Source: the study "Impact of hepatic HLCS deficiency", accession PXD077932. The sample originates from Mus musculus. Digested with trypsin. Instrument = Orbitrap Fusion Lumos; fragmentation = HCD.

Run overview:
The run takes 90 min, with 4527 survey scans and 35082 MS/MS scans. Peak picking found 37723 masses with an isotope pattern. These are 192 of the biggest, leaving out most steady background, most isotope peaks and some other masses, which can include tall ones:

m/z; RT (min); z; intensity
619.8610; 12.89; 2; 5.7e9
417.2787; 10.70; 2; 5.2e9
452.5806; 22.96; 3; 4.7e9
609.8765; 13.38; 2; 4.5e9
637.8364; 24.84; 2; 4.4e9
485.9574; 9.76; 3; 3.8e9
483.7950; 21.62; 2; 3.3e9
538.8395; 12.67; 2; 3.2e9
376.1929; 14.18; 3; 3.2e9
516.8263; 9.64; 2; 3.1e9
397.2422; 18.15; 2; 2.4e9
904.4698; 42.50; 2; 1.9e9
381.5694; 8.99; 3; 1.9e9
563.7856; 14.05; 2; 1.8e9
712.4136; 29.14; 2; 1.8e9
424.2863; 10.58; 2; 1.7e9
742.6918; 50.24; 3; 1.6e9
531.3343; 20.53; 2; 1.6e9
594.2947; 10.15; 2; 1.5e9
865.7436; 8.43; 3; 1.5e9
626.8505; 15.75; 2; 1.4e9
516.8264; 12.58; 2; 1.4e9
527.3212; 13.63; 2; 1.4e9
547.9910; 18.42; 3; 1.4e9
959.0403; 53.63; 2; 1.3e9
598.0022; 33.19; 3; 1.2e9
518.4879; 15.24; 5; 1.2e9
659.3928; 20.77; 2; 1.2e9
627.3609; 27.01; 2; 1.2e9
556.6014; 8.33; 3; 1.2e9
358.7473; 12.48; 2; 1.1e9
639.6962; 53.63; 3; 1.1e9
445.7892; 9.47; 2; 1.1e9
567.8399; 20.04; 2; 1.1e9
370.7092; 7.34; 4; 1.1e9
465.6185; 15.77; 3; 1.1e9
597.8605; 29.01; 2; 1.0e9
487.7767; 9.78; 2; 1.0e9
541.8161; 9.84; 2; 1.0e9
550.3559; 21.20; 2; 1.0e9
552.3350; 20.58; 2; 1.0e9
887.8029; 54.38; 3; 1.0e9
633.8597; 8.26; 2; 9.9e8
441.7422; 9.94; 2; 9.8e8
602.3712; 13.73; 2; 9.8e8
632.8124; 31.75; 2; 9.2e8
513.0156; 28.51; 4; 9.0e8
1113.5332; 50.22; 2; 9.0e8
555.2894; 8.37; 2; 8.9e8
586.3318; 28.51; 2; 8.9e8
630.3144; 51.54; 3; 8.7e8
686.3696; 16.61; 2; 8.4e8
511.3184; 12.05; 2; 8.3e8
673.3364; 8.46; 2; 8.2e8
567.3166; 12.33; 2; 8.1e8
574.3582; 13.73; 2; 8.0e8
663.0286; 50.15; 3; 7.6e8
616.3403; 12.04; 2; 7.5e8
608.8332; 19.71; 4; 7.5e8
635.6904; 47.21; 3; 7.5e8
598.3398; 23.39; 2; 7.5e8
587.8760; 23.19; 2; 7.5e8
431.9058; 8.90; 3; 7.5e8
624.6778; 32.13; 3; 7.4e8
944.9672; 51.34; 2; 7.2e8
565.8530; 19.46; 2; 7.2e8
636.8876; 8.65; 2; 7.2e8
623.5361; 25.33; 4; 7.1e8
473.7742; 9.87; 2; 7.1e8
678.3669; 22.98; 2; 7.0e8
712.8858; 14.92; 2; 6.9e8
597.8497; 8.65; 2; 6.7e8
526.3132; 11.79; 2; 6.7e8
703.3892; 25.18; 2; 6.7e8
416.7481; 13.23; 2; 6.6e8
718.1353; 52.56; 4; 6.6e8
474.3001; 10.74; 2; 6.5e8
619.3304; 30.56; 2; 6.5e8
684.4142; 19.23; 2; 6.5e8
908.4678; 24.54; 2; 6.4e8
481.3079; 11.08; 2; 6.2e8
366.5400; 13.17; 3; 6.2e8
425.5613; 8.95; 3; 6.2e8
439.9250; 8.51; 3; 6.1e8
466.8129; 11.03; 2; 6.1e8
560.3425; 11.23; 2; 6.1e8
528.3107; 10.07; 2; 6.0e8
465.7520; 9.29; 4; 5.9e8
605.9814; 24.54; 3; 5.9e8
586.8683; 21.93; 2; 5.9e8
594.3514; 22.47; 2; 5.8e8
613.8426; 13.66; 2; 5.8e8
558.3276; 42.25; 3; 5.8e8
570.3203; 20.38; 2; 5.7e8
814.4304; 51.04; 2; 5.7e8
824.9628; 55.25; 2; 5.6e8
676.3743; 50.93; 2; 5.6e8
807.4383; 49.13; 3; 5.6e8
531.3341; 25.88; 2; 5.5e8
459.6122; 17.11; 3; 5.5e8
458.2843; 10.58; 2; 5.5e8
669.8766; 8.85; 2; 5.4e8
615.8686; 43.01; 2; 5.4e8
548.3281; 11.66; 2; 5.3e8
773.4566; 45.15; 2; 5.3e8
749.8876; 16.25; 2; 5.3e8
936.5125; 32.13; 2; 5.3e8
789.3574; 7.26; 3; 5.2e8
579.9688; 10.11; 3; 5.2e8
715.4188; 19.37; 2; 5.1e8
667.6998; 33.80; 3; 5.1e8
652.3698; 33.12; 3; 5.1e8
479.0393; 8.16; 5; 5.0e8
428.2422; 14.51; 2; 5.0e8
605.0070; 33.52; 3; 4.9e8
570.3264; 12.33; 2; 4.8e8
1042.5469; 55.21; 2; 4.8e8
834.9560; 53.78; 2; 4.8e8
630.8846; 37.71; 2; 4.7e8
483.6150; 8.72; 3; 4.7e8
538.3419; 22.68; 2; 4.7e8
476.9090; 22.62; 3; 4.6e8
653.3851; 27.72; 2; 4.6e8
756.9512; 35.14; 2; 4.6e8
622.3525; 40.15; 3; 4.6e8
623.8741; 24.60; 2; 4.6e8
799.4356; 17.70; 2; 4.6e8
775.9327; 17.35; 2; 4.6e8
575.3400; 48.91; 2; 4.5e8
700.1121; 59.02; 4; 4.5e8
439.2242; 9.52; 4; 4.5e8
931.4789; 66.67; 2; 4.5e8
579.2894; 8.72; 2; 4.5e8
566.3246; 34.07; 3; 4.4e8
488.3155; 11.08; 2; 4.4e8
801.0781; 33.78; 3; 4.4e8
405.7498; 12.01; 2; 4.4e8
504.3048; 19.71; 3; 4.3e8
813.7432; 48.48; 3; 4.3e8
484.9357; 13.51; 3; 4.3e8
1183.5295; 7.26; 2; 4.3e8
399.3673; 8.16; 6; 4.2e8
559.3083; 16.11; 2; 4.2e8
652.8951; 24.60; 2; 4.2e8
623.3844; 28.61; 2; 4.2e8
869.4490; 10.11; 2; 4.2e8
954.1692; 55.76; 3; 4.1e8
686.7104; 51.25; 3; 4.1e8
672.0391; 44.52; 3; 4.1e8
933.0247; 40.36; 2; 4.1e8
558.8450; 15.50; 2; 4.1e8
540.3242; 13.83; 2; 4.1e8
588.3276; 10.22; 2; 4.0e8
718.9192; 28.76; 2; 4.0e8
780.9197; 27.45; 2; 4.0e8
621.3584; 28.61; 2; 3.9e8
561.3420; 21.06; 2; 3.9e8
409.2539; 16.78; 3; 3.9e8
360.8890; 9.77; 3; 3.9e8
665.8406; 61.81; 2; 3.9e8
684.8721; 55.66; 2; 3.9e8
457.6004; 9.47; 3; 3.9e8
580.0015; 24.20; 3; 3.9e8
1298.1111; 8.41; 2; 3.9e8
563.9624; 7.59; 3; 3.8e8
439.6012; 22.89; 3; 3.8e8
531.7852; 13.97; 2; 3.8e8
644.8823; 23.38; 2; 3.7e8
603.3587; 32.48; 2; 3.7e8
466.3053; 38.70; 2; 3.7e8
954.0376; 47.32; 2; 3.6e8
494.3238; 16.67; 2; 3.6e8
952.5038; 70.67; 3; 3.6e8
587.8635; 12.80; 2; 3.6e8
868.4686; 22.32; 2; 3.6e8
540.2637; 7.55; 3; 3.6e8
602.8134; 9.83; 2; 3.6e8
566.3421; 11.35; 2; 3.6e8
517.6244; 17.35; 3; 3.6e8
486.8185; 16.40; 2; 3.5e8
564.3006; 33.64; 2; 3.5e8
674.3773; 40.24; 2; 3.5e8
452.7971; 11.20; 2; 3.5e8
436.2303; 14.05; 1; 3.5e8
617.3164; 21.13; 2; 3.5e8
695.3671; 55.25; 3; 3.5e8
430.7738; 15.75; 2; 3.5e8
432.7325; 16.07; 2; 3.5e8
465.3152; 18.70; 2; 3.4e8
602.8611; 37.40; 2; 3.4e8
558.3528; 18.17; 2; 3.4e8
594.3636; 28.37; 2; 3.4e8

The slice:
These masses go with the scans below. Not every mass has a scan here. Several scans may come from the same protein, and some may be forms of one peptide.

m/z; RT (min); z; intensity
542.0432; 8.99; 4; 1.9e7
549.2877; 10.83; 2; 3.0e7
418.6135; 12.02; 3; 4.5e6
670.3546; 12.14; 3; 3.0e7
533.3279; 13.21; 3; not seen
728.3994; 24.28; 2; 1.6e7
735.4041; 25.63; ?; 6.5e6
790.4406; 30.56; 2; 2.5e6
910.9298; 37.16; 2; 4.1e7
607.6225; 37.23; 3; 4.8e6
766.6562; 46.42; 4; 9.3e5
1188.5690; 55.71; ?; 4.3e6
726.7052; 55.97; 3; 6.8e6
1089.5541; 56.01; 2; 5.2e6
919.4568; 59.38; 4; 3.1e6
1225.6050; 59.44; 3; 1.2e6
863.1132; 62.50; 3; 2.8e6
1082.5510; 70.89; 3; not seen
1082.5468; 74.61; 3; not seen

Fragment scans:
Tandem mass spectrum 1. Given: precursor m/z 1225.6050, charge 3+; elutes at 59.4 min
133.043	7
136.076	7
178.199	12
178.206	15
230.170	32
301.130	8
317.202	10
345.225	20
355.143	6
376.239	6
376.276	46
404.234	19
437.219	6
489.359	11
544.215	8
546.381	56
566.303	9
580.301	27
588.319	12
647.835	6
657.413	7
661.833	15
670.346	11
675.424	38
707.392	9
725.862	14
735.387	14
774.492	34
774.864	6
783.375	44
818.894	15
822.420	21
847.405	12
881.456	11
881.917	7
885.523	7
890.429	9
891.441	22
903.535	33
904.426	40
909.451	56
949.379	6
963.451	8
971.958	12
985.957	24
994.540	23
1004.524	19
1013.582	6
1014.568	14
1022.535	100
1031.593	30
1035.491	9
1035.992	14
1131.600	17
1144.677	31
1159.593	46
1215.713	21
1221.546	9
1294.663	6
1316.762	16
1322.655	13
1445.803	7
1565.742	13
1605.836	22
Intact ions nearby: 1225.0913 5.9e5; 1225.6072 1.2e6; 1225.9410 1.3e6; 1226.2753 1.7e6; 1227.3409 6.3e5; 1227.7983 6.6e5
Labelled peaks: 376.276 [y1] | 489.359 [y2] | 546.381 [y3] | 675.424 [y4] | 774.492 [y5] | 903.535 [y6] | 1031.593 [y7] | 1144.677 [y8] | 1215.713 [y9] | 1316.762 [y10] | 1445.803 [y11] | 1605.836 [y12] | 317.202 [b1] | 404.234 [b2] | 588.319 [b4] | 735.387 [b5] | 822.420 [b6] | 909.451 [b7] | 1022.535 [b8] | 1159.593 [b9] | 580.301 [b9^2+] | 1322.655 [b10] | 661.833 [b10^2+] | 725.862 [b11^2+] | 1565.742 [b12] | 783.375 [b12^2+] | 818.894 [b13^2+] | 847.405 [b14^2+] | 904.426 [b15^2+] | 985.957 [b16^2+] | 1035.491 [b17^2+] | 657.413 [y4-18] | 885.523 [y6-18] | 1013.582 [y7-18] | 1014.568 [y7-17] | 891.441 [b7-18] | 1004.524 [b8-18] | 774.864 [b12-17^2+] | 1221.546 [b20-18^2+] | 376.239 [a2] | 707.392 [a5] | 881.456 [a7] | 994.540 [a8] | 1131.600 [a9] | 1294.663 [a10] | 301.130 [HY internal] | 544.215 [HYQD internal] | 133.043 [imm C(cam)] | 136.076 [imm Y] | 230.170 [tag ion] | 1035.992 [b17^2+ isotope]
Possible peptides:
1. [TMT6plex]-SSPSFSSLHYQDAGNYVC[Carbamidomethyl]ETALQEVEGLK[TMT6plex] [confident]
Source protein: CD166 antigen (Alcam, Q61490)

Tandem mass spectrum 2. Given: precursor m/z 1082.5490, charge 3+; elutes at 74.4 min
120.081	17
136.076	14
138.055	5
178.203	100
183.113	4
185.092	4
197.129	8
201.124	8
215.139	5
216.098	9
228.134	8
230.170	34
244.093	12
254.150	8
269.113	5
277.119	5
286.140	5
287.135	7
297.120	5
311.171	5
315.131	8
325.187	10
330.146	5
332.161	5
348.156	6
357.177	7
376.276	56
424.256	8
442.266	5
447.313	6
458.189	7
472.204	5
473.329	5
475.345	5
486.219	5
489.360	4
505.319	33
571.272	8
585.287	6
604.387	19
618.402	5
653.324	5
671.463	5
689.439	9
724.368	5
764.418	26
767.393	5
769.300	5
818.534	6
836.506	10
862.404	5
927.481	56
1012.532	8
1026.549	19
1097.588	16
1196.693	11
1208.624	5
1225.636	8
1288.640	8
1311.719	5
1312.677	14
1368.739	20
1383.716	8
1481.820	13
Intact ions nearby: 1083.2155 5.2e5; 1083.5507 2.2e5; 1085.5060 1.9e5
Labelled peaks: 376.276 [y1] | 505.319 [y2] | 604.387 [y3] | 764.418 [y4] | 927.481 [y5] | 1026.549 [y6] | 1097.588 [y7] | 1225.636 [y8] | 1312.677 [y9] | 1383.716 [y10] | 442.266 [b5] | 1012.532 [b10] | 1288.640 [b12] | 1208.624 [y8-17] | 325.187 [b4-18] | 424.256 [b5-18] | 653.324 [b7-18] | 767.393 [b8-17] | 183.113 [TV-18 internal] | 197.129 [LT-18 internal] | 201.124 [TV internal] | 215.139 [LT internal] | 216.098 [SQ internal] | 228.134 [IN internal] | 244.093 [NE internal] | 277.119 [FE internal] | 287.135 [ASQ internal] | 297.120 [NEA-18 internal] | 315.131 [NEA internal] | 330.146 [EAF-18 internal] | 348.156 [EAF internal] | 357.177 [EIN internal] | 458.189 [NDID internal] | 486.219 [EINE internal] | 120.081 [imm F] | 136.076 [imm Y] | 230.170 [tag ion]
Possible peptides:
1. AGLTVNDIDIFEINEAFASQAVYC[Carbamidomethyl]VEK[TMT6plex] [confident]
Source protein: 3-ketoacyl-CoA thiolase B, peroxisomal (Acaa1b, Q8VCH0) (or a close relative)

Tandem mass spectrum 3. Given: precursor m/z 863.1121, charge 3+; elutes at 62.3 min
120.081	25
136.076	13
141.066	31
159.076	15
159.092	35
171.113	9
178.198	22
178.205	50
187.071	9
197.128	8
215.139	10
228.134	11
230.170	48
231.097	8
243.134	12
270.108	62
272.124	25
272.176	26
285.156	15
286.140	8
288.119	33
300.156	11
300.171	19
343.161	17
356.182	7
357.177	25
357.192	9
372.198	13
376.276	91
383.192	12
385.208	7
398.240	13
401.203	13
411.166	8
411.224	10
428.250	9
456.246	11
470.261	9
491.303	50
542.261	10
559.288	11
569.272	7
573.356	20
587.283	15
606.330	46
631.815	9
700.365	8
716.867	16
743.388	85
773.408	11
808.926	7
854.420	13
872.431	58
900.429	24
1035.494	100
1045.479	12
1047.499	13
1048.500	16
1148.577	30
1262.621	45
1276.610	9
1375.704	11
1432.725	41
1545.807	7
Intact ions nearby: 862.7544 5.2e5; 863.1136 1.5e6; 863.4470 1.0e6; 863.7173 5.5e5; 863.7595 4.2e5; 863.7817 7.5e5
Labelled peaks: 376.276 [y1] | 491.303 [y2] | 606.330 [y3] | 743.388 [y4] | 372.198 [y4^2+] | 872.431 [y5] | 1035.494 [y6] | 1148.577 [y7] | 1262.621 [y8] | 631.815 [y8^2+] | 1375.704 [y9] | 1432.725 [y10] | 716.867 [y10^2+] | 1545.807 [y11] | 773.408 [y11^2+] | 808.926 [y12^2+] | 159.076 [b2] | 288.119 [b3] | 401.203 [b4] | 587.283 [b5] | 700.365 [b6] | 854.420 [y5-18] | 141.066 [b2-18] | 270.108 [b3-18] | 383.192 [b4-18] | 569.272 [b5-18] | 559.288 [a5] | 171.113 [LG internal] | 187.071 [DA internal] | 215.139 [EL-28 internal] | 228.134 [LN internal] | 231.097 [TE internal] | 243.134 [EL internal] | 272.124 [GVD internal] | 272.176 [LW-28 internal] | 285.156 [GLN internal] | 286.140 [VDA internal] | 300.156 [DAL internal] | 300.171 [LW internal] | 343.161 [GVDA internal] | 357.177 [DALG internal] | 357.192 [WLG internal] | 385.208 [LGVD internal] | 398.240 [LGLN internal] | 136.076 [imm Y] | 159.092 [imm W] | 230.170 [tag ion]
Possible peptides:
1. GTELWLGVDALGLNIYEHDDK[TMT6plex] [confident]
Source protein: Radixin (Rdx, P26043)

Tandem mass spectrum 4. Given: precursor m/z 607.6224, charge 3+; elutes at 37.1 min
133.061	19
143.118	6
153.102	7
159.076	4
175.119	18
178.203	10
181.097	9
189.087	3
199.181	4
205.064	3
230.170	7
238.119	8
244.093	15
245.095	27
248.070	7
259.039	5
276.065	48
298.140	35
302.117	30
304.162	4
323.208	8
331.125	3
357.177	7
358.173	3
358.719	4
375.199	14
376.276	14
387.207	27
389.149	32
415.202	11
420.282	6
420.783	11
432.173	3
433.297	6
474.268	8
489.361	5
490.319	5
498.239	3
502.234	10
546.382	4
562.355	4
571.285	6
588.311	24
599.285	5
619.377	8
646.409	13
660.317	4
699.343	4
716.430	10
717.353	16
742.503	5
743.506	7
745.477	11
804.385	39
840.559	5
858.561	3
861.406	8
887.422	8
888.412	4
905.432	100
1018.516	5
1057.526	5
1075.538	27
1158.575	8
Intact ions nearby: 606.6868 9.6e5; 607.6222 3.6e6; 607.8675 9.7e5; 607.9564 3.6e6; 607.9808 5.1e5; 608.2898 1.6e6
Labelled peaks: 175.119 [y1] | 304.162 [y2] | 375.199 [y3] | 474.268 [y4] | 588.311 [y5] | 717.353 [y6] | 804.385 [y7] | 905.432 [y8] | 1018.516 [y9] | 1075.538 [y10] | 660.317 [y12^2+] | 276.065 [b2] | 389.149 [b3] | 502.234 [b4] | 599.285 [b5] | 358.173 [y3-17] | 571.285 [y5-17] | 699.343 [y6-18] | 887.422 [y8-18] | 888.412 [y8-17] | 1057.526 [y10-18] | 1158.575 [y11-64] | 248.070 [a2] | 189.087 [TS internal] | 205.064 [M[Oxidation]G internal] | 244.093 [EN internal] | 245.095 [PM[Oxidation] internal] | 302.117 [PM[Oxidation]G internal] | 331.125 [SEN internal] | 387.207 [C[Carbamidomethyl]LI internal] | 415.202 [IPM[Oxidation]G internal] | 432.173 [TSEN internal]
Possible peptides:
1. DC[Carbamidomethyl]LIPM[Oxidation]GITSENVAER [confident]
Source protein: 3-ketoacyl-CoA thiolase B, peroxisomal (Acaa1b, Q8VCH0)

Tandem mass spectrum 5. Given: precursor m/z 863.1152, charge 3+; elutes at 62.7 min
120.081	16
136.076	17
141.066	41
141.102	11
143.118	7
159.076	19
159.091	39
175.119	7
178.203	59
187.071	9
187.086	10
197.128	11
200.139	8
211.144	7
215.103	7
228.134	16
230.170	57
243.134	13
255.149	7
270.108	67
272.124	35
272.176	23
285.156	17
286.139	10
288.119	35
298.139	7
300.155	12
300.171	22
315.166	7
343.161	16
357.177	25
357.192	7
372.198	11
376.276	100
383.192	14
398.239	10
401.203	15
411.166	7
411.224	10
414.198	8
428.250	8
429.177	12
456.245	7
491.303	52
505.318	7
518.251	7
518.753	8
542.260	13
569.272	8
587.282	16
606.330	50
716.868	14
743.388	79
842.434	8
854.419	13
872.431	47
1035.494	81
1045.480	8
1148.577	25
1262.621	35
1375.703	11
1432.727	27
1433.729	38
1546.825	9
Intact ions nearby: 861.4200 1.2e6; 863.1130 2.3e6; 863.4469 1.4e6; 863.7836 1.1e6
The same precursor as scan 3 and at about the same time. Shared peaks include that scan's y4^2+, y5, y6, y7, y8, y9, y10 and y10^2+.
Labelled peaks: 376.276 [y1] | 491.303 [y2] | 606.330 [y3] | 743.388 [y4] | 372.198 [y4^2+] | 872.431 [y5] | 1035.494 [y6] | 518.251 [y6^2+] | 1148.577 [y7] | 1262.621 [y8] | 1375.703 [y9] | 1432.727 [y10] | 716.868 [y10^2+] | 159.076 [b2] | 288.119 [b3] | 401.203 [b4] | 587.282 [b5] | 854.419 [y5-18] | 141.066 [b2-18] | 270.108 [b3-18] | 383.192 [b4-18] | 569.272 [b5-18] | 187.071 [DA internal] | 200.139 [LN-28 internal] | 215.103 [VD internal] | 228.134 [LN internal] | 243.134 [EL internal] | 272.124 [GVD internal] | 272.176 [LW-28 internal] | 285.156 [GLN internal] | 286.139 [VDA internal] | 300.155 [DAL internal] | 300.171 [LW internal] | 343.161 [GVDA internal] | 357.177 [DALG internal] | 357.192 [WLG internal] | 398.239 [LGLN internal] | 136.076 [imm Y] | 159.091 [imm W] | 230.170 [tag ion] | 518.753 [y6^2+ isotope] | 1433.729 [y10 isotope]
Possible peptides:
1. GTELWLGVDALGLNIYEHDDK[TMT6plex] [confident]
Source protein: Radixin (Rdx, P26043)

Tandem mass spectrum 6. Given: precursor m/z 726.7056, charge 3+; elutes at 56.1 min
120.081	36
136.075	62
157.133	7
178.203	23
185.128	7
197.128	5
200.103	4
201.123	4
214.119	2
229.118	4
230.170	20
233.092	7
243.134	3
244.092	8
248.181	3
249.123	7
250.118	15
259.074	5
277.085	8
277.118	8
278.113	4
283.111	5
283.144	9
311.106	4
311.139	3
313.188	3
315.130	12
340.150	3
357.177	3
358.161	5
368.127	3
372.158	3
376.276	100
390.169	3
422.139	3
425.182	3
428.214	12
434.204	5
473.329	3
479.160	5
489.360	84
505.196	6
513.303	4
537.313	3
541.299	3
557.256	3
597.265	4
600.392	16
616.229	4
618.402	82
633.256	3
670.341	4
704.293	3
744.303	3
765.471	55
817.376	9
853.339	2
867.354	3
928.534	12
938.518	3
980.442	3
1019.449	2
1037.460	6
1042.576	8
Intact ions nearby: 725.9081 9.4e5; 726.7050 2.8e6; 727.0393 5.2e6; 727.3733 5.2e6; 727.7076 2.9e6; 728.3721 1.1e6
Labelled peaks: 376.276 [y1] | 489.360 [y2] | 618.402 [y3] | 765.471 [y4] | 928.534 [y5] | 1042.576 [y6] | 185.128 [b2] | 313.188 [b3] | 428.214 [b4] | 541.299 [b5] | 670.341 [b6] | 817.376 [b7] | 980.442 [b8] | 1037.460 [b9] | 600.392 [y3-18] | 1019.449 [b9-18] | 157.133 [a2] | 513.303 [a5] | 200.103 [AQ internal] | 201.123 [DL-28 internal] | 214.119 [VN internal] | 229.118 [DL internal] | 243.134 [LE internal] | 244.092 [QD internal] | 249.123 [FE-28 internal] | 250.118 [NY-28 internal] | 259.074 [EM[Oxidation]-18 internal] | 277.085 [EM[Oxidation] internal] | 277.118 [FE internal] | 278.113 [NY internal] | 283.111 [M[Oxidation]Y-28 internal] | 283.144 [YF-28 internal] | 311.106 [M[Oxidation]Y internal] | 311.139 [YF internal] | 315.130 [AQD internal] | 340.150 [DLE-18 internal] | 357.177 [QDL internal] | 358.161 [DLE internal] | 368.127 [M[Oxidation]YG internal] | 372.158 [LEM[Oxidation]-18 internal] | 390.169 [LEM[Oxidation] internal] | 425.182 [NYF internal] | 434.204 [YGVN internal] | 505.196 [DLEM[Oxidation] internal] | 120.081 [imm F] | 136.075 [imm Y] | 230.170 [tag ion]
Possible peptides:
1. IAQDLEM[Oxidation]YGVNYFEIK[TMT6plex] [confident]
Source protein: Radixin (Rdx, P26043)

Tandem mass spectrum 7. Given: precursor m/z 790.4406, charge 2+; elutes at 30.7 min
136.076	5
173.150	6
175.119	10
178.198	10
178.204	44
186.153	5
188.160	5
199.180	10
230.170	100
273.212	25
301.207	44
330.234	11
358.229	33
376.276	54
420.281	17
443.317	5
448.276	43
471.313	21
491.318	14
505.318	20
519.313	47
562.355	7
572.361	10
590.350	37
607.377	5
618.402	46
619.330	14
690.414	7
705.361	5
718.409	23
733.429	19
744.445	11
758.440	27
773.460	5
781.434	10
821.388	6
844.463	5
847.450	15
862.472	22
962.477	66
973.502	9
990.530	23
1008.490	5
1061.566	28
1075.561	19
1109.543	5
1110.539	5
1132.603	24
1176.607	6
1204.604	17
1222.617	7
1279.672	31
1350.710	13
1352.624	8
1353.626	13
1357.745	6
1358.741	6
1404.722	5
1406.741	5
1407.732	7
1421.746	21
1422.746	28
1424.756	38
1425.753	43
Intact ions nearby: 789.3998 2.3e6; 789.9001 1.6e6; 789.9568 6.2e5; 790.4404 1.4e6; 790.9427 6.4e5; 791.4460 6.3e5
Labelled peaks: 376.276 [y1] | 505.318 [y2] | 618.402 [y3] | 733.429 [y4] | 862.472 [y5] | 990.530 [y6] | 1061.566 [y7] | 1132.603 [y8] | 1279.672 [y9] | 301.207 [b1] | 448.276 [b2] | 519.313 [b3] | 590.350 [b4] | 718.409 [b5] | 847.450 [b6] | 962.477 [b7] | 1075.561 [b8] | 1204.604 [b9] | 844.463 [y5-18] | 973.502 [y6-17] | 273.212 [a1] | 420.281 [a2] | 491.318 [a3] | 562.355 [a4] | 690.414 [a5] | 1176.607 [a9] | 781.434 [p-18^2+] | 230.170 [tag ion]
Possible peptides:
1. [TMT6plex]-AFAAQEDLEK[TMT6plex] [confident]
Source protein: Radixin (Rdx, P26043)

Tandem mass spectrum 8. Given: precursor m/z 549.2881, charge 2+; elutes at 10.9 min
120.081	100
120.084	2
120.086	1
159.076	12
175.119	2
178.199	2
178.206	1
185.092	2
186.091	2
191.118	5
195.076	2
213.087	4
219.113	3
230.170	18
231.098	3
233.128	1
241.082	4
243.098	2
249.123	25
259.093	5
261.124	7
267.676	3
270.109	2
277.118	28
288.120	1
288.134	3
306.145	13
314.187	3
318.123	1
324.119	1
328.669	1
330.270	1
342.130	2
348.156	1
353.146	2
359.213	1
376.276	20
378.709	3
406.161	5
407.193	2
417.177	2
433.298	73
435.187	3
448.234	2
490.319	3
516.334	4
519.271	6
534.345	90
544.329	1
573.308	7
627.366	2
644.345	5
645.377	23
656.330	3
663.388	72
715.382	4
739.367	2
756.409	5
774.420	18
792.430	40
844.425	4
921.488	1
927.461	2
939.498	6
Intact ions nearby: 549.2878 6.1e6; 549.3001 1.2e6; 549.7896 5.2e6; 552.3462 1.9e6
Labelled peaks: 376.276 [y1] | 433.298 [y2] | 534.345 [y3] | 663.388 [y4] | 792.430 [y5] | 939.498 [y6] | 159.076 [b2] | 306.145 [b3] | 435.187 [b4] | 516.334 [y3-18] | 645.377 [y4-18] | 774.420 [y5-18] | 921.488 [y6-18] | 288.134 [b3-18] | 417.177 [b4-18] | 407.193 [a4] | 191.118 [AF-28 internal] | 213.087 [ET-18 internal] | 219.113 [AF internal] | 231.098 [ET internal] | 241.082 [EE-18 internal] | 249.123 [FE-28 internal] | 259.093 [EE internal] | 270.109 [ETG-18 internal] | 277.118 [FE internal] | 288.120 [ETG internal] | 348.156 [AFE internal] | 406.161 [FEE internal] | 120.081 [imm F] | 230.170 [tag ion]
Possible peptides:
1. SAFEETGK[TMT6plex] [confident]
Source protein: Protein canopy homolog 3 (Cnpy3, Q9DAU1)

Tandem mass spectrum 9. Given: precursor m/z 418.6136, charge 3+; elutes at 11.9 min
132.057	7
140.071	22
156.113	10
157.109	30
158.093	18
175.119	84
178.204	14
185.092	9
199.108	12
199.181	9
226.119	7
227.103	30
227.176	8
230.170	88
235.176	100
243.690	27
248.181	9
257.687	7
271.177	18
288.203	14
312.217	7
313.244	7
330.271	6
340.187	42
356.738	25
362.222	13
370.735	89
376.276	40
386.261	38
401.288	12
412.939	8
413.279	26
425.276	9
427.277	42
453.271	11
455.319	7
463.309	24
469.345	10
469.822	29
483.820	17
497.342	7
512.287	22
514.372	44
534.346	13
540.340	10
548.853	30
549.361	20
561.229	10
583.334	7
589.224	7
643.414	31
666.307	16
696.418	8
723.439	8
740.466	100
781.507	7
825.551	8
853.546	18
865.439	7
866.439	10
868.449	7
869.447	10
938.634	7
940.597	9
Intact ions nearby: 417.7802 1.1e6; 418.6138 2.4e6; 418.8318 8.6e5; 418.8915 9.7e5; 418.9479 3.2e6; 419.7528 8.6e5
Labelled peaks: 175.119 [y1] | 288.203 [y2] | 401.288 [y3] | 643.414 [y5] | 549.361 [y7^2+] | 514.372 [b2] | 257.687 [b2^2+] | 740.466 [b4] | 370.735 [b4^2+] | 853.546 [b5] | 427.277 [b5^2+] | 483.820 [b6^2+] | 157.109 [y1-18] | 158.093 [y1-17] | 271.177 [y2-17] | 497.342 [b2-17] | 723.439 [b4-17] | 362.222 [b4-17^2+] | 825.551 [a5] | 412.939 [p-17^3+] | 340.187 [PEL internal] | 453.271 [PELI internal] | 230.170 [tag ion]
Possible peptides:
1. RK[TMT6plex]PELILR [possible]
2. RK[TMT6plex]PEIILR [possible]
These differ only by I and L, which have the same mass.
Source protein: Cytochrome P450 CYP4F13 (Cyp4f13, Q99N19)

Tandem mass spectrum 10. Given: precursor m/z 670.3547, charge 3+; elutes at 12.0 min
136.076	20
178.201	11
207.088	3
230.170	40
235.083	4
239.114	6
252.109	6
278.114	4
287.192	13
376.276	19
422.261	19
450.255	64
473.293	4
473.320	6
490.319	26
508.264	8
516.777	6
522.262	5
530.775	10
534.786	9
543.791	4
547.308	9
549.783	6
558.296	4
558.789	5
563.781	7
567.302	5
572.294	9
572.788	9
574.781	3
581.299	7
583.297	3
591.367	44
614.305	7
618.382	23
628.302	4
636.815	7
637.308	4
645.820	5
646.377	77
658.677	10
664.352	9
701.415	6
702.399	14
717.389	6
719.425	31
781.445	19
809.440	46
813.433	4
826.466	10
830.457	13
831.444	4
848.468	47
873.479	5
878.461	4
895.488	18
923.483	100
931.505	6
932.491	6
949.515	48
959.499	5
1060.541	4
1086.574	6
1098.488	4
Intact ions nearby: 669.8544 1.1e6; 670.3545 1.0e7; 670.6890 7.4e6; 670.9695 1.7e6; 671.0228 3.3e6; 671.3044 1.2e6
Labelled peaks: 376.276 [y1] | 490.319 [y2] | 591.367 [y3] | 719.425 [y4] | 848.468 [y5] | 949.515 [y6] | 1086.574 [y7] | 543.791 [y7^2+] | 287.192 [b1] | 450.255 [b2] | 547.308 [b3] | 646.377 [b4] | 809.440 [b5] | 923.483 [b6] | 1060.541 [b7] | 530.775 [b7^2+] | 581.299 [b8^2+] | 645.820 [b9^2+] | 473.293 [y2-17] | 701.415 [y4-18] | 702.399 [y4-17] | 830.457 [y5-18] | 831.444 [y5-17] | 931.505 [y6-18] | 932.491 [y6-17] | 534.786 [y7-18^2+] | 522.262 [b7-17^2+] | 572.294 [b8-18^2+] | 572.788 [b8-17^2+] | 636.815 [b9-18^2+] | 637.308 [b9-17^2+] | 422.261 [a2] | 618.382 [a4] | 781.445 [a5] | 895.488 [a6] | 664.352 [p-18^3+] | 239.114 [HT internal] | 252.109 [NH internal] | 278.114 [YN internal] | 136.076 [imm Y] | 230.170 [tag ion]
Possible peptides:
1. [TMT6plex]-GYPVYNHTEQTNK[TMT6plex] [confident]
Source protein: Glycine N-acyltransferase-like protein (Gm4952, Q5FW57)

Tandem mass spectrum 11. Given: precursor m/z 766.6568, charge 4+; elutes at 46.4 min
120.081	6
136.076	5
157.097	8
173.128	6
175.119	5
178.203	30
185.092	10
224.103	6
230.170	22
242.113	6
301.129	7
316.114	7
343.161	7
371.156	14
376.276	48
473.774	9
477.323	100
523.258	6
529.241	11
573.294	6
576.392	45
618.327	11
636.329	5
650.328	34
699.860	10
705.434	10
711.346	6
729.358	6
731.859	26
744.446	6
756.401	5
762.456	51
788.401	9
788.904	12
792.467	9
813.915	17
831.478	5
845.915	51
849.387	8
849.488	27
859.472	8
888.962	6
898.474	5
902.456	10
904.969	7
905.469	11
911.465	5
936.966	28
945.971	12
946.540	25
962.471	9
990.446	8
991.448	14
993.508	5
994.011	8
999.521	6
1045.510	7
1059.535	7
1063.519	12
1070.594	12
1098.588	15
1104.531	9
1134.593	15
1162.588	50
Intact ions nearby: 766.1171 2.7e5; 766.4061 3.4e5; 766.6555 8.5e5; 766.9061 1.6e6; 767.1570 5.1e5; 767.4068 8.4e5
Labelled peaks: 376.276 [y1] | 477.323 [y2] | 576.392 [y3] | 705.434 [y4] | 762.456 [y5] | 849.488 [y6] | 946.540 [y7] | 473.774 [y7^2+] | 849.387 [b8] | 962.471 [b9] | 1063.519 [b10] | 1162.588 [b11] | 650.328 [b12^2+] | 731.859 [b13^2+] | 788.401 [b14^2+] | 845.915 [b15^2+] | 902.456 [b16^2+] | 945.971 [b17^2+] | 1059.535 [b19^2+] | 744.446 [y5-18] | 831.478 [y6-18] | 898.474 [b9-64] | 999.521 [b10-64] | 1045.510 [b10-18] | 523.258 [b10-18^2+] | 1098.588 [b11-64] | 936.966 [b17-18^2+] | 993.508 [b18-18^2+] | 1134.593 [a11] | 157.097 [PS-28 internal] | 185.092 [PS internal] | 224.103 [PSG-18 internal] | 242.113 [PSG internal] | 301.129 [HY internal] | 371.156 [PSGE internal] | 529.241 [HYLD internal] | 136.076 [imm Y] | 230.170 [tag ion] | 788.904 [b14^2+ isotope] | 994.011 [b18-18^2+ isotope]
Possible peptides:
1. RNM[Oxidation]AASTTITVHYLDLSLNPSGEVTK[TMT6plex] [confident]
Source protein: CD166 antigen (Alcam, Q61490)

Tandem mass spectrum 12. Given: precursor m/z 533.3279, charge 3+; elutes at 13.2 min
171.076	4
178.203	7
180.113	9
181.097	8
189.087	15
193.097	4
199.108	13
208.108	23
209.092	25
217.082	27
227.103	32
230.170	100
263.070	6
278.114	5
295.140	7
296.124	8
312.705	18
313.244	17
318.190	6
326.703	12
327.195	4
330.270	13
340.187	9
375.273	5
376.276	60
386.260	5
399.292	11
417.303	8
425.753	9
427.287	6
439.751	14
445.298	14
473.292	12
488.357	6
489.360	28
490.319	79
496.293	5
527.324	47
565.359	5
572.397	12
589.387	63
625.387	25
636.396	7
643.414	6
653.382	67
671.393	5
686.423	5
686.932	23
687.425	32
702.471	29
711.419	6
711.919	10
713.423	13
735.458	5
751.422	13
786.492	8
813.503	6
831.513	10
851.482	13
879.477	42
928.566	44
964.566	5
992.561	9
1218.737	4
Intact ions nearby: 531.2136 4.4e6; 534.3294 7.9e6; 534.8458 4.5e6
Labelled peaks: 376.276 [y1] | 490.319 [y2] | 589.387 [y3] | 702.471 [y4] | 831.513 [y5] | 928.566 [y6] | 643.414 [y7^2+] | 686.932 [y8^2+] | 735.458 [y9^2+] | 473.292 [y2-17] | 813.503 [y5-18] | 208.108 [b2-18] | 209.092 [b2-17] | 295.140 [b3-18] | 296.124 [b3-17] | 653.382 [b4-17] | 326.703 [b4-18^2+] | 327.195 [b4-17^2+] | 879.477 [b6-17] | 439.751 [b6-18^2+] | 992.561 [b7-17] | 496.293 [b7-18^2+] | 527.324 [p-18^3+] | 199.108 [PE-28 internal] | 227.103 [PE internal] | 340.187 [PEI internal] | 417.303 [SK[TMT6plex]-28 internal] | 427.287 [SK[TMT6plex]-18 internal] | 445.298 [SK[TMT6plex] internal] | 671.393 [SK[TMT6plex]PE internal] | 230.170 [tag ion]
Possible peptides:
1. QPSK[TMT6plex]PEIVNK[TMT6plex] [confident]
Source protein: CD166 antigen (Alcam, Q61490)

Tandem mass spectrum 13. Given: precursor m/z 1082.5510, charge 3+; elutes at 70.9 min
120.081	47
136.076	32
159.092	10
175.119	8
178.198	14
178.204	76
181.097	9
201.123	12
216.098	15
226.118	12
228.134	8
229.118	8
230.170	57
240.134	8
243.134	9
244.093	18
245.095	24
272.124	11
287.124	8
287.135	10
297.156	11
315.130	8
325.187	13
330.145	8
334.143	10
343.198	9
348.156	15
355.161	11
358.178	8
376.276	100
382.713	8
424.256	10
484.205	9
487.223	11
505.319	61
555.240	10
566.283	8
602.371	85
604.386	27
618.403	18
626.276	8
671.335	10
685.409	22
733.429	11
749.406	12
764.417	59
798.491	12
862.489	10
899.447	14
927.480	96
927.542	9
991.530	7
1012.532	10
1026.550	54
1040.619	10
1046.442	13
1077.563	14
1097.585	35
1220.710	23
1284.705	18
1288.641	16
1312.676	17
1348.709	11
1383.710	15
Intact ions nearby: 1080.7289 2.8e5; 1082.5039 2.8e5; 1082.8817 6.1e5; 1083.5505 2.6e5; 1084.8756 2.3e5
Same precursor as scan 2, but 4 min earlier. Shared peaks include scan 2's y2, y3, y4, y5, y6, y7, y9 and y10.
Labelled peaks: 376.276 [y1] | 505.319 [y2] | 604.386 [y3] | 764.417 [y4] | 382.713 [y4^2+] | 927.480 [y5] | 1026.550 [y6] | 1097.585 [y7] | 1312.676 [y9] | 1383.710 [y10] | 343.198 [b4] | 671.335 [b7] | 899.447 [b9] | 1012.532 [b10] | 1288.641 [b12] | 325.187 [b4-18] | 424.256 [b5-18] | 201.123 [TV internal] | 216.098 [SQ internal] | 228.134 [IN internal] | 229.118 [DI internal] | 243.134 [EI internal] | 244.093 [NE internal] | 287.135 [ASQ internal] | 315.130 [NEA internal] | 330.145 [EAF-18 internal] | 348.156 [EAF internal] | 120.081 [imm F] | 136.076 [imm Y] | 230.170 [tag ion]
Possible peptides:
1. AGLTVNDIDIFEINEAFASQAVYC[Carbamidomethyl]VEK[TMT6plex] [confident]
Source protein: 3-ketoacyl-CoA thiolase B, peroxisomal (Acaa1b, Q8VCH0) (or a close relative)

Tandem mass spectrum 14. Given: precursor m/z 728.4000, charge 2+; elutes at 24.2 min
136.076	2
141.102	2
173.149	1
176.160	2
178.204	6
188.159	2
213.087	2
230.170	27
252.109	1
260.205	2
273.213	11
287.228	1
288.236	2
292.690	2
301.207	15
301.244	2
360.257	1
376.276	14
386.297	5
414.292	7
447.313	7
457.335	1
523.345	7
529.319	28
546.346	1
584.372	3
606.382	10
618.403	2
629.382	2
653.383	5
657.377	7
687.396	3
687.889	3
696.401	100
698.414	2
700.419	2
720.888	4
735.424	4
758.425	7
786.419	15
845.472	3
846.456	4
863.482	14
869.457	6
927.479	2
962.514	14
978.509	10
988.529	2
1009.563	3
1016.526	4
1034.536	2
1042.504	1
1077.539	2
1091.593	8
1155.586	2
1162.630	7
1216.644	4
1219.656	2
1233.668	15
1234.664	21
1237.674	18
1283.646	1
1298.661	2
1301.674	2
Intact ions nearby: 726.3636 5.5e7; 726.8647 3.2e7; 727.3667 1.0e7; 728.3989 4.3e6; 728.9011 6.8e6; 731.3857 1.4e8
Labelled peaks: 376.276 [y1] | 523.345 [y2] | 927.479 [y5] | 1042.504 [y6] | 1155.586 [y7] | 301.207 [b1] | 414.292 [b2] | 529.319 [b3] | 657.377 [b4] | 786.419 [b5] | 606.382 [y3-64] | 735.424 [y4-64] | 863.482 [y5-64] | 978.509 [y6-64] | 1091.593 [y7-64] | 869.457 [b6-64] | 1016.526 [b7-64] | 273.213 [a1] | 386.297 [a2] | 629.382 [a4] | 758.425 [a5] | 696.401 [p-64^2+] | 230.170 [tag ion]
Possible peptides:
1. [TMT6plex]-AIDQEM[Oxidation]FK[TMT6plex] [confident]
Source protein: Glycine N-acyltransferase-like protein (Gm4952, Q5FW57)

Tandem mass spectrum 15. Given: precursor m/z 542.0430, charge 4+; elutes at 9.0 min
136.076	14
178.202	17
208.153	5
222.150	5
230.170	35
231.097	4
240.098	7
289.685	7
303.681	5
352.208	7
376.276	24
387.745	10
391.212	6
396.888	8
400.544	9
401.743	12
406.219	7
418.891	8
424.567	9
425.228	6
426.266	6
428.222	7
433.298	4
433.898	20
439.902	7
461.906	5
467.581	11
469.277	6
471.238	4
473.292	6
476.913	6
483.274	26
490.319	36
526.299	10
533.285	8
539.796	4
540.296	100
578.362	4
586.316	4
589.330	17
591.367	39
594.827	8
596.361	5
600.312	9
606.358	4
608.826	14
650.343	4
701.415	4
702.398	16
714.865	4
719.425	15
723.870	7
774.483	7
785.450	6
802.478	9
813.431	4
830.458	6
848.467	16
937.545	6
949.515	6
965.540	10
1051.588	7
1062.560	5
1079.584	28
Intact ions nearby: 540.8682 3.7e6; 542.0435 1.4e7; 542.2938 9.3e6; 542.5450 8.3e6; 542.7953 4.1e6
Compared with scan 10, the neutral mass is about 156.10 Da heavier. Recurring here: that scan's y1, y2, y3, y4, y5 and y6. Shifted by that mass, divided by the ion's charge: that scan's b2 to 606.358 (b3 here), b4 to 802.478 (b5 here), b5 to 965.540 (b6 here), b6 to 1079.584 (b7 here), b7^2+ to 608.826 (b8^2+ here).
Labelled peaks: 376.276 [y1] | 490.319 [y2] | 591.367 [y3] | 719.425 [y4] | 848.467 [y5] | 949.515 [y6] | 222.150 [b2^2+] | 606.358 [b3] | 303.681 [b3^2+] | 352.208 [b4^2+] | 802.478 [b5] | 401.743 [b5^2+] | 965.540 [b6] | 483.274 [b6^2+] | 1079.584 [b7] | 540.296 [b7^2+] | 608.826 [b8^2+] | 406.219 [b8^3+] | 439.902 [b9^3+] | 723.870 [b10^2+] | 473.292 [y2-17] | 701.415 [y4-18] | 702.398 [y4-17] | 830.458 [y5-18] | 426.266 [b2-17] | 589.330 [b3-17] | 785.450 [b5-17] | 1062.560 [b7-17] | 600.312 [b8-17^2+] | 650.343 [b9-18^2+] | 714.865 [b10-18^2+] | 578.362 [a3] | 774.483 [a5] | 937.545 [a6] | 1051.588 [a7] | 231.097 [TE internal] | 136.076 [imm Y] | 230.170 [tag ion]
Possible peptides:
1. [TMT6plex]-RGYPVYNHTEQTNK[TMT6plex] [confident]
Source protein: Glycine N-acyltransferase-like protein (Gm4952, Q5FW57)

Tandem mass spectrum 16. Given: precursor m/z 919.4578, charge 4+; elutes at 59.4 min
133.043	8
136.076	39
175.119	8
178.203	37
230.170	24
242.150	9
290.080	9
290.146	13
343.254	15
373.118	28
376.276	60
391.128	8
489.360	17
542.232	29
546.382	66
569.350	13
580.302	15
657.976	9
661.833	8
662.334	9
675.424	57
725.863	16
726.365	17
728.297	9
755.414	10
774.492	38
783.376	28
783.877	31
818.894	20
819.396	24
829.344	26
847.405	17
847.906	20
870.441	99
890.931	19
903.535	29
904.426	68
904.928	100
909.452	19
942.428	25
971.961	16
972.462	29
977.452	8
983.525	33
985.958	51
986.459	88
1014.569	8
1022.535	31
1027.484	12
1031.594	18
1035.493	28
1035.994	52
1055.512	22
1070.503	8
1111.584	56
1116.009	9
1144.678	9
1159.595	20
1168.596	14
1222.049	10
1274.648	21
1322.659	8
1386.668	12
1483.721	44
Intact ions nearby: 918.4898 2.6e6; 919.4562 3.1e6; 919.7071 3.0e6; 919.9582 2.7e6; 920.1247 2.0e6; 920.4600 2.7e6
Same neutral mass as scan 1, at another charge and at about the same time. The peaks in common include that scan's y1, y2, y3, y4, y5, y6, y7 and y8.
Labelled peaks: 376.276 [y1] | 489.360 [y2] | 546.382 [y3] | 675.424 [y4] | 774.492 [y5] | 903.535 [y6] | 1031.594 [y7] | 1144.678 [y8] | 909.452 [b7] | 1022.535 [b8] | 1159.595 [b9] | 580.302 [b9^2+] | 1322.659 [b10] | 661.833 [b10^2+] | 725.863 [b11^2+] | 783.376 [b12^2+] | 818.894 [b13^2+] | 847.405 [b14^2+] | 904.426 [b15^2+] | 985.958 [b16^2+] | 1035.493 [b17^2+] | 1014.569 [y7-17] | 977.452 [b16-17^2+] | 1222.049 [b20-17^2+] | 242.150 [LQ internal] | 290.080 [C[Carbamidomethyl]E internal] | 373.118 [C[Carbamidomethyl]ET-18 internal] | 391.128 [C[Carbamidomethyl]ET internal] | 133.043 [imm C(cam)] | 136.076 [imm Y] | 230.170 [tag ion] | 662.334 [b10^2+ isotope] | 726.365 [b11^2+ isotope] | 783.877 [b12^2+ isotope] | 819.396 [b13^2+ isotope] | 847.906 [b14^2+ isotope] | 904.928 [b15^2+ isotope] | 986.459 [b16^2+ isotope] | 1035.994 [b17^2+ isotope]
Possible peptides:
1. [TMT6plex]-SSPSFSSLHYQDAGNYVC[Carbamidomethyl]ETALQEVEGLK[TMT6plex] [confident]
Source protein: CD166 antigen (Alcam, Q61490)

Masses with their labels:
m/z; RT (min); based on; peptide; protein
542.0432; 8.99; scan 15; [TMT6plex]-RGYPVYNHTEQTNK[TMT6plex]; Gm4952
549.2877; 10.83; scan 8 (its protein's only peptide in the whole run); SAFEETGK[TMT6plex]; Cnpy3 (rests on one peptide)
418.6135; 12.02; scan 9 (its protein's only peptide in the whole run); RK[TMT6plex]PELILR (I or L uncertain); Cyp4f13 (rests on one peptide)
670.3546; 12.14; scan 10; [TMT6plex]-GYPVYNHTEQTNK[TMT6plex]; Gm4952
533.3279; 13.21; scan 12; QPSK[TMT6plex]PEIVNK[TMT6plex]; Alcam
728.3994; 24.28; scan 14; [TMT6plex]-AIDQEM[Oxidation]FK[TMT6plex]; Gm4952
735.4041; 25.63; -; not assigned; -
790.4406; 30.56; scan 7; [TMT6plex]-AFAAQEDLEK[TMT6plex]; Rdx
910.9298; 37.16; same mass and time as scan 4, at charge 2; DC[Carbamidomethyl]LIPM[Oxidation]GITSENVAER; Acaa1b
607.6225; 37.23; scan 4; DC[Carbamidomethyl]LIPM[Oxidation]GITSENVAER; Acaa1b
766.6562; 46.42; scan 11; RNM[Oxidation]AASTTITVHYLDLSLNPSGEVTK[TMT6plex]; Alcam
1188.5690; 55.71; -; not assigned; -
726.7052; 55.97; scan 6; IAQDLEM[Oxidation]YGVNYFEIK[TMT6plex]; Rdx
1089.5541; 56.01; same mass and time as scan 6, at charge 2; IAQDLEM[Oxidation]YGVNYFEIK[TMT6plex]; Rdx
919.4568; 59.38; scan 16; [TMT6plex]-SSPSFSSLHYQDAGNYVC[Carbamidomethyl]ETALQEVEGLK[TMT6plex]; Alcam
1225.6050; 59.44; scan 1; [TMT6plex]-SSPSFSSLHYQDAGNYVC[Carbamidomethyl]ETALQEVEGLK[TMT6plex]; Alcam
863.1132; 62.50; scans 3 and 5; GTELWLGVDALGLNIYEHDDK[TMT6plex]; Rdx
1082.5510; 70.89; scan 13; AGLTVNDIDIFEINEAFASQAVYC[Carbamidomethyl]VEK[TMT6plex]; Acaa1b (or a close relative)
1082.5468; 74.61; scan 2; AGLTVNDIDIFEINEAFASQAVYC[Carbamidomethyl]VEK[TMT6plex]; Acaa1b (or a close relative)

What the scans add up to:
- Scans 1, 11, 12 and 16: 3 peptides of CD166 antigen (Alcam, Q61490). These scans cover residues 133-142, 319-344 and 375-403 of its 583 residues.
- Scans 2, 4 and 13: 2 peptides of 3-ketoacyl-CoA thiolase B, peroxisomal (Acaa1b, Q8VCH0). These scans cover residues 176-191 and 332-358 of its 424 residues. 1 of the peptides could also come from a close relative.
- Scans 3, 5, 6 and 7: 3 peptides of Radixin (Rdx, P26043). These scans cover residues 194-209, 213-233 and 449-458 of its 583 residues.
- Scans 10, 14 and 15: 3 peptides of Glycine N-acyltransferase-like protein (Gm4952, Q5FW57). These scans cover residues 162-169 and 257-270 of its 296 residues.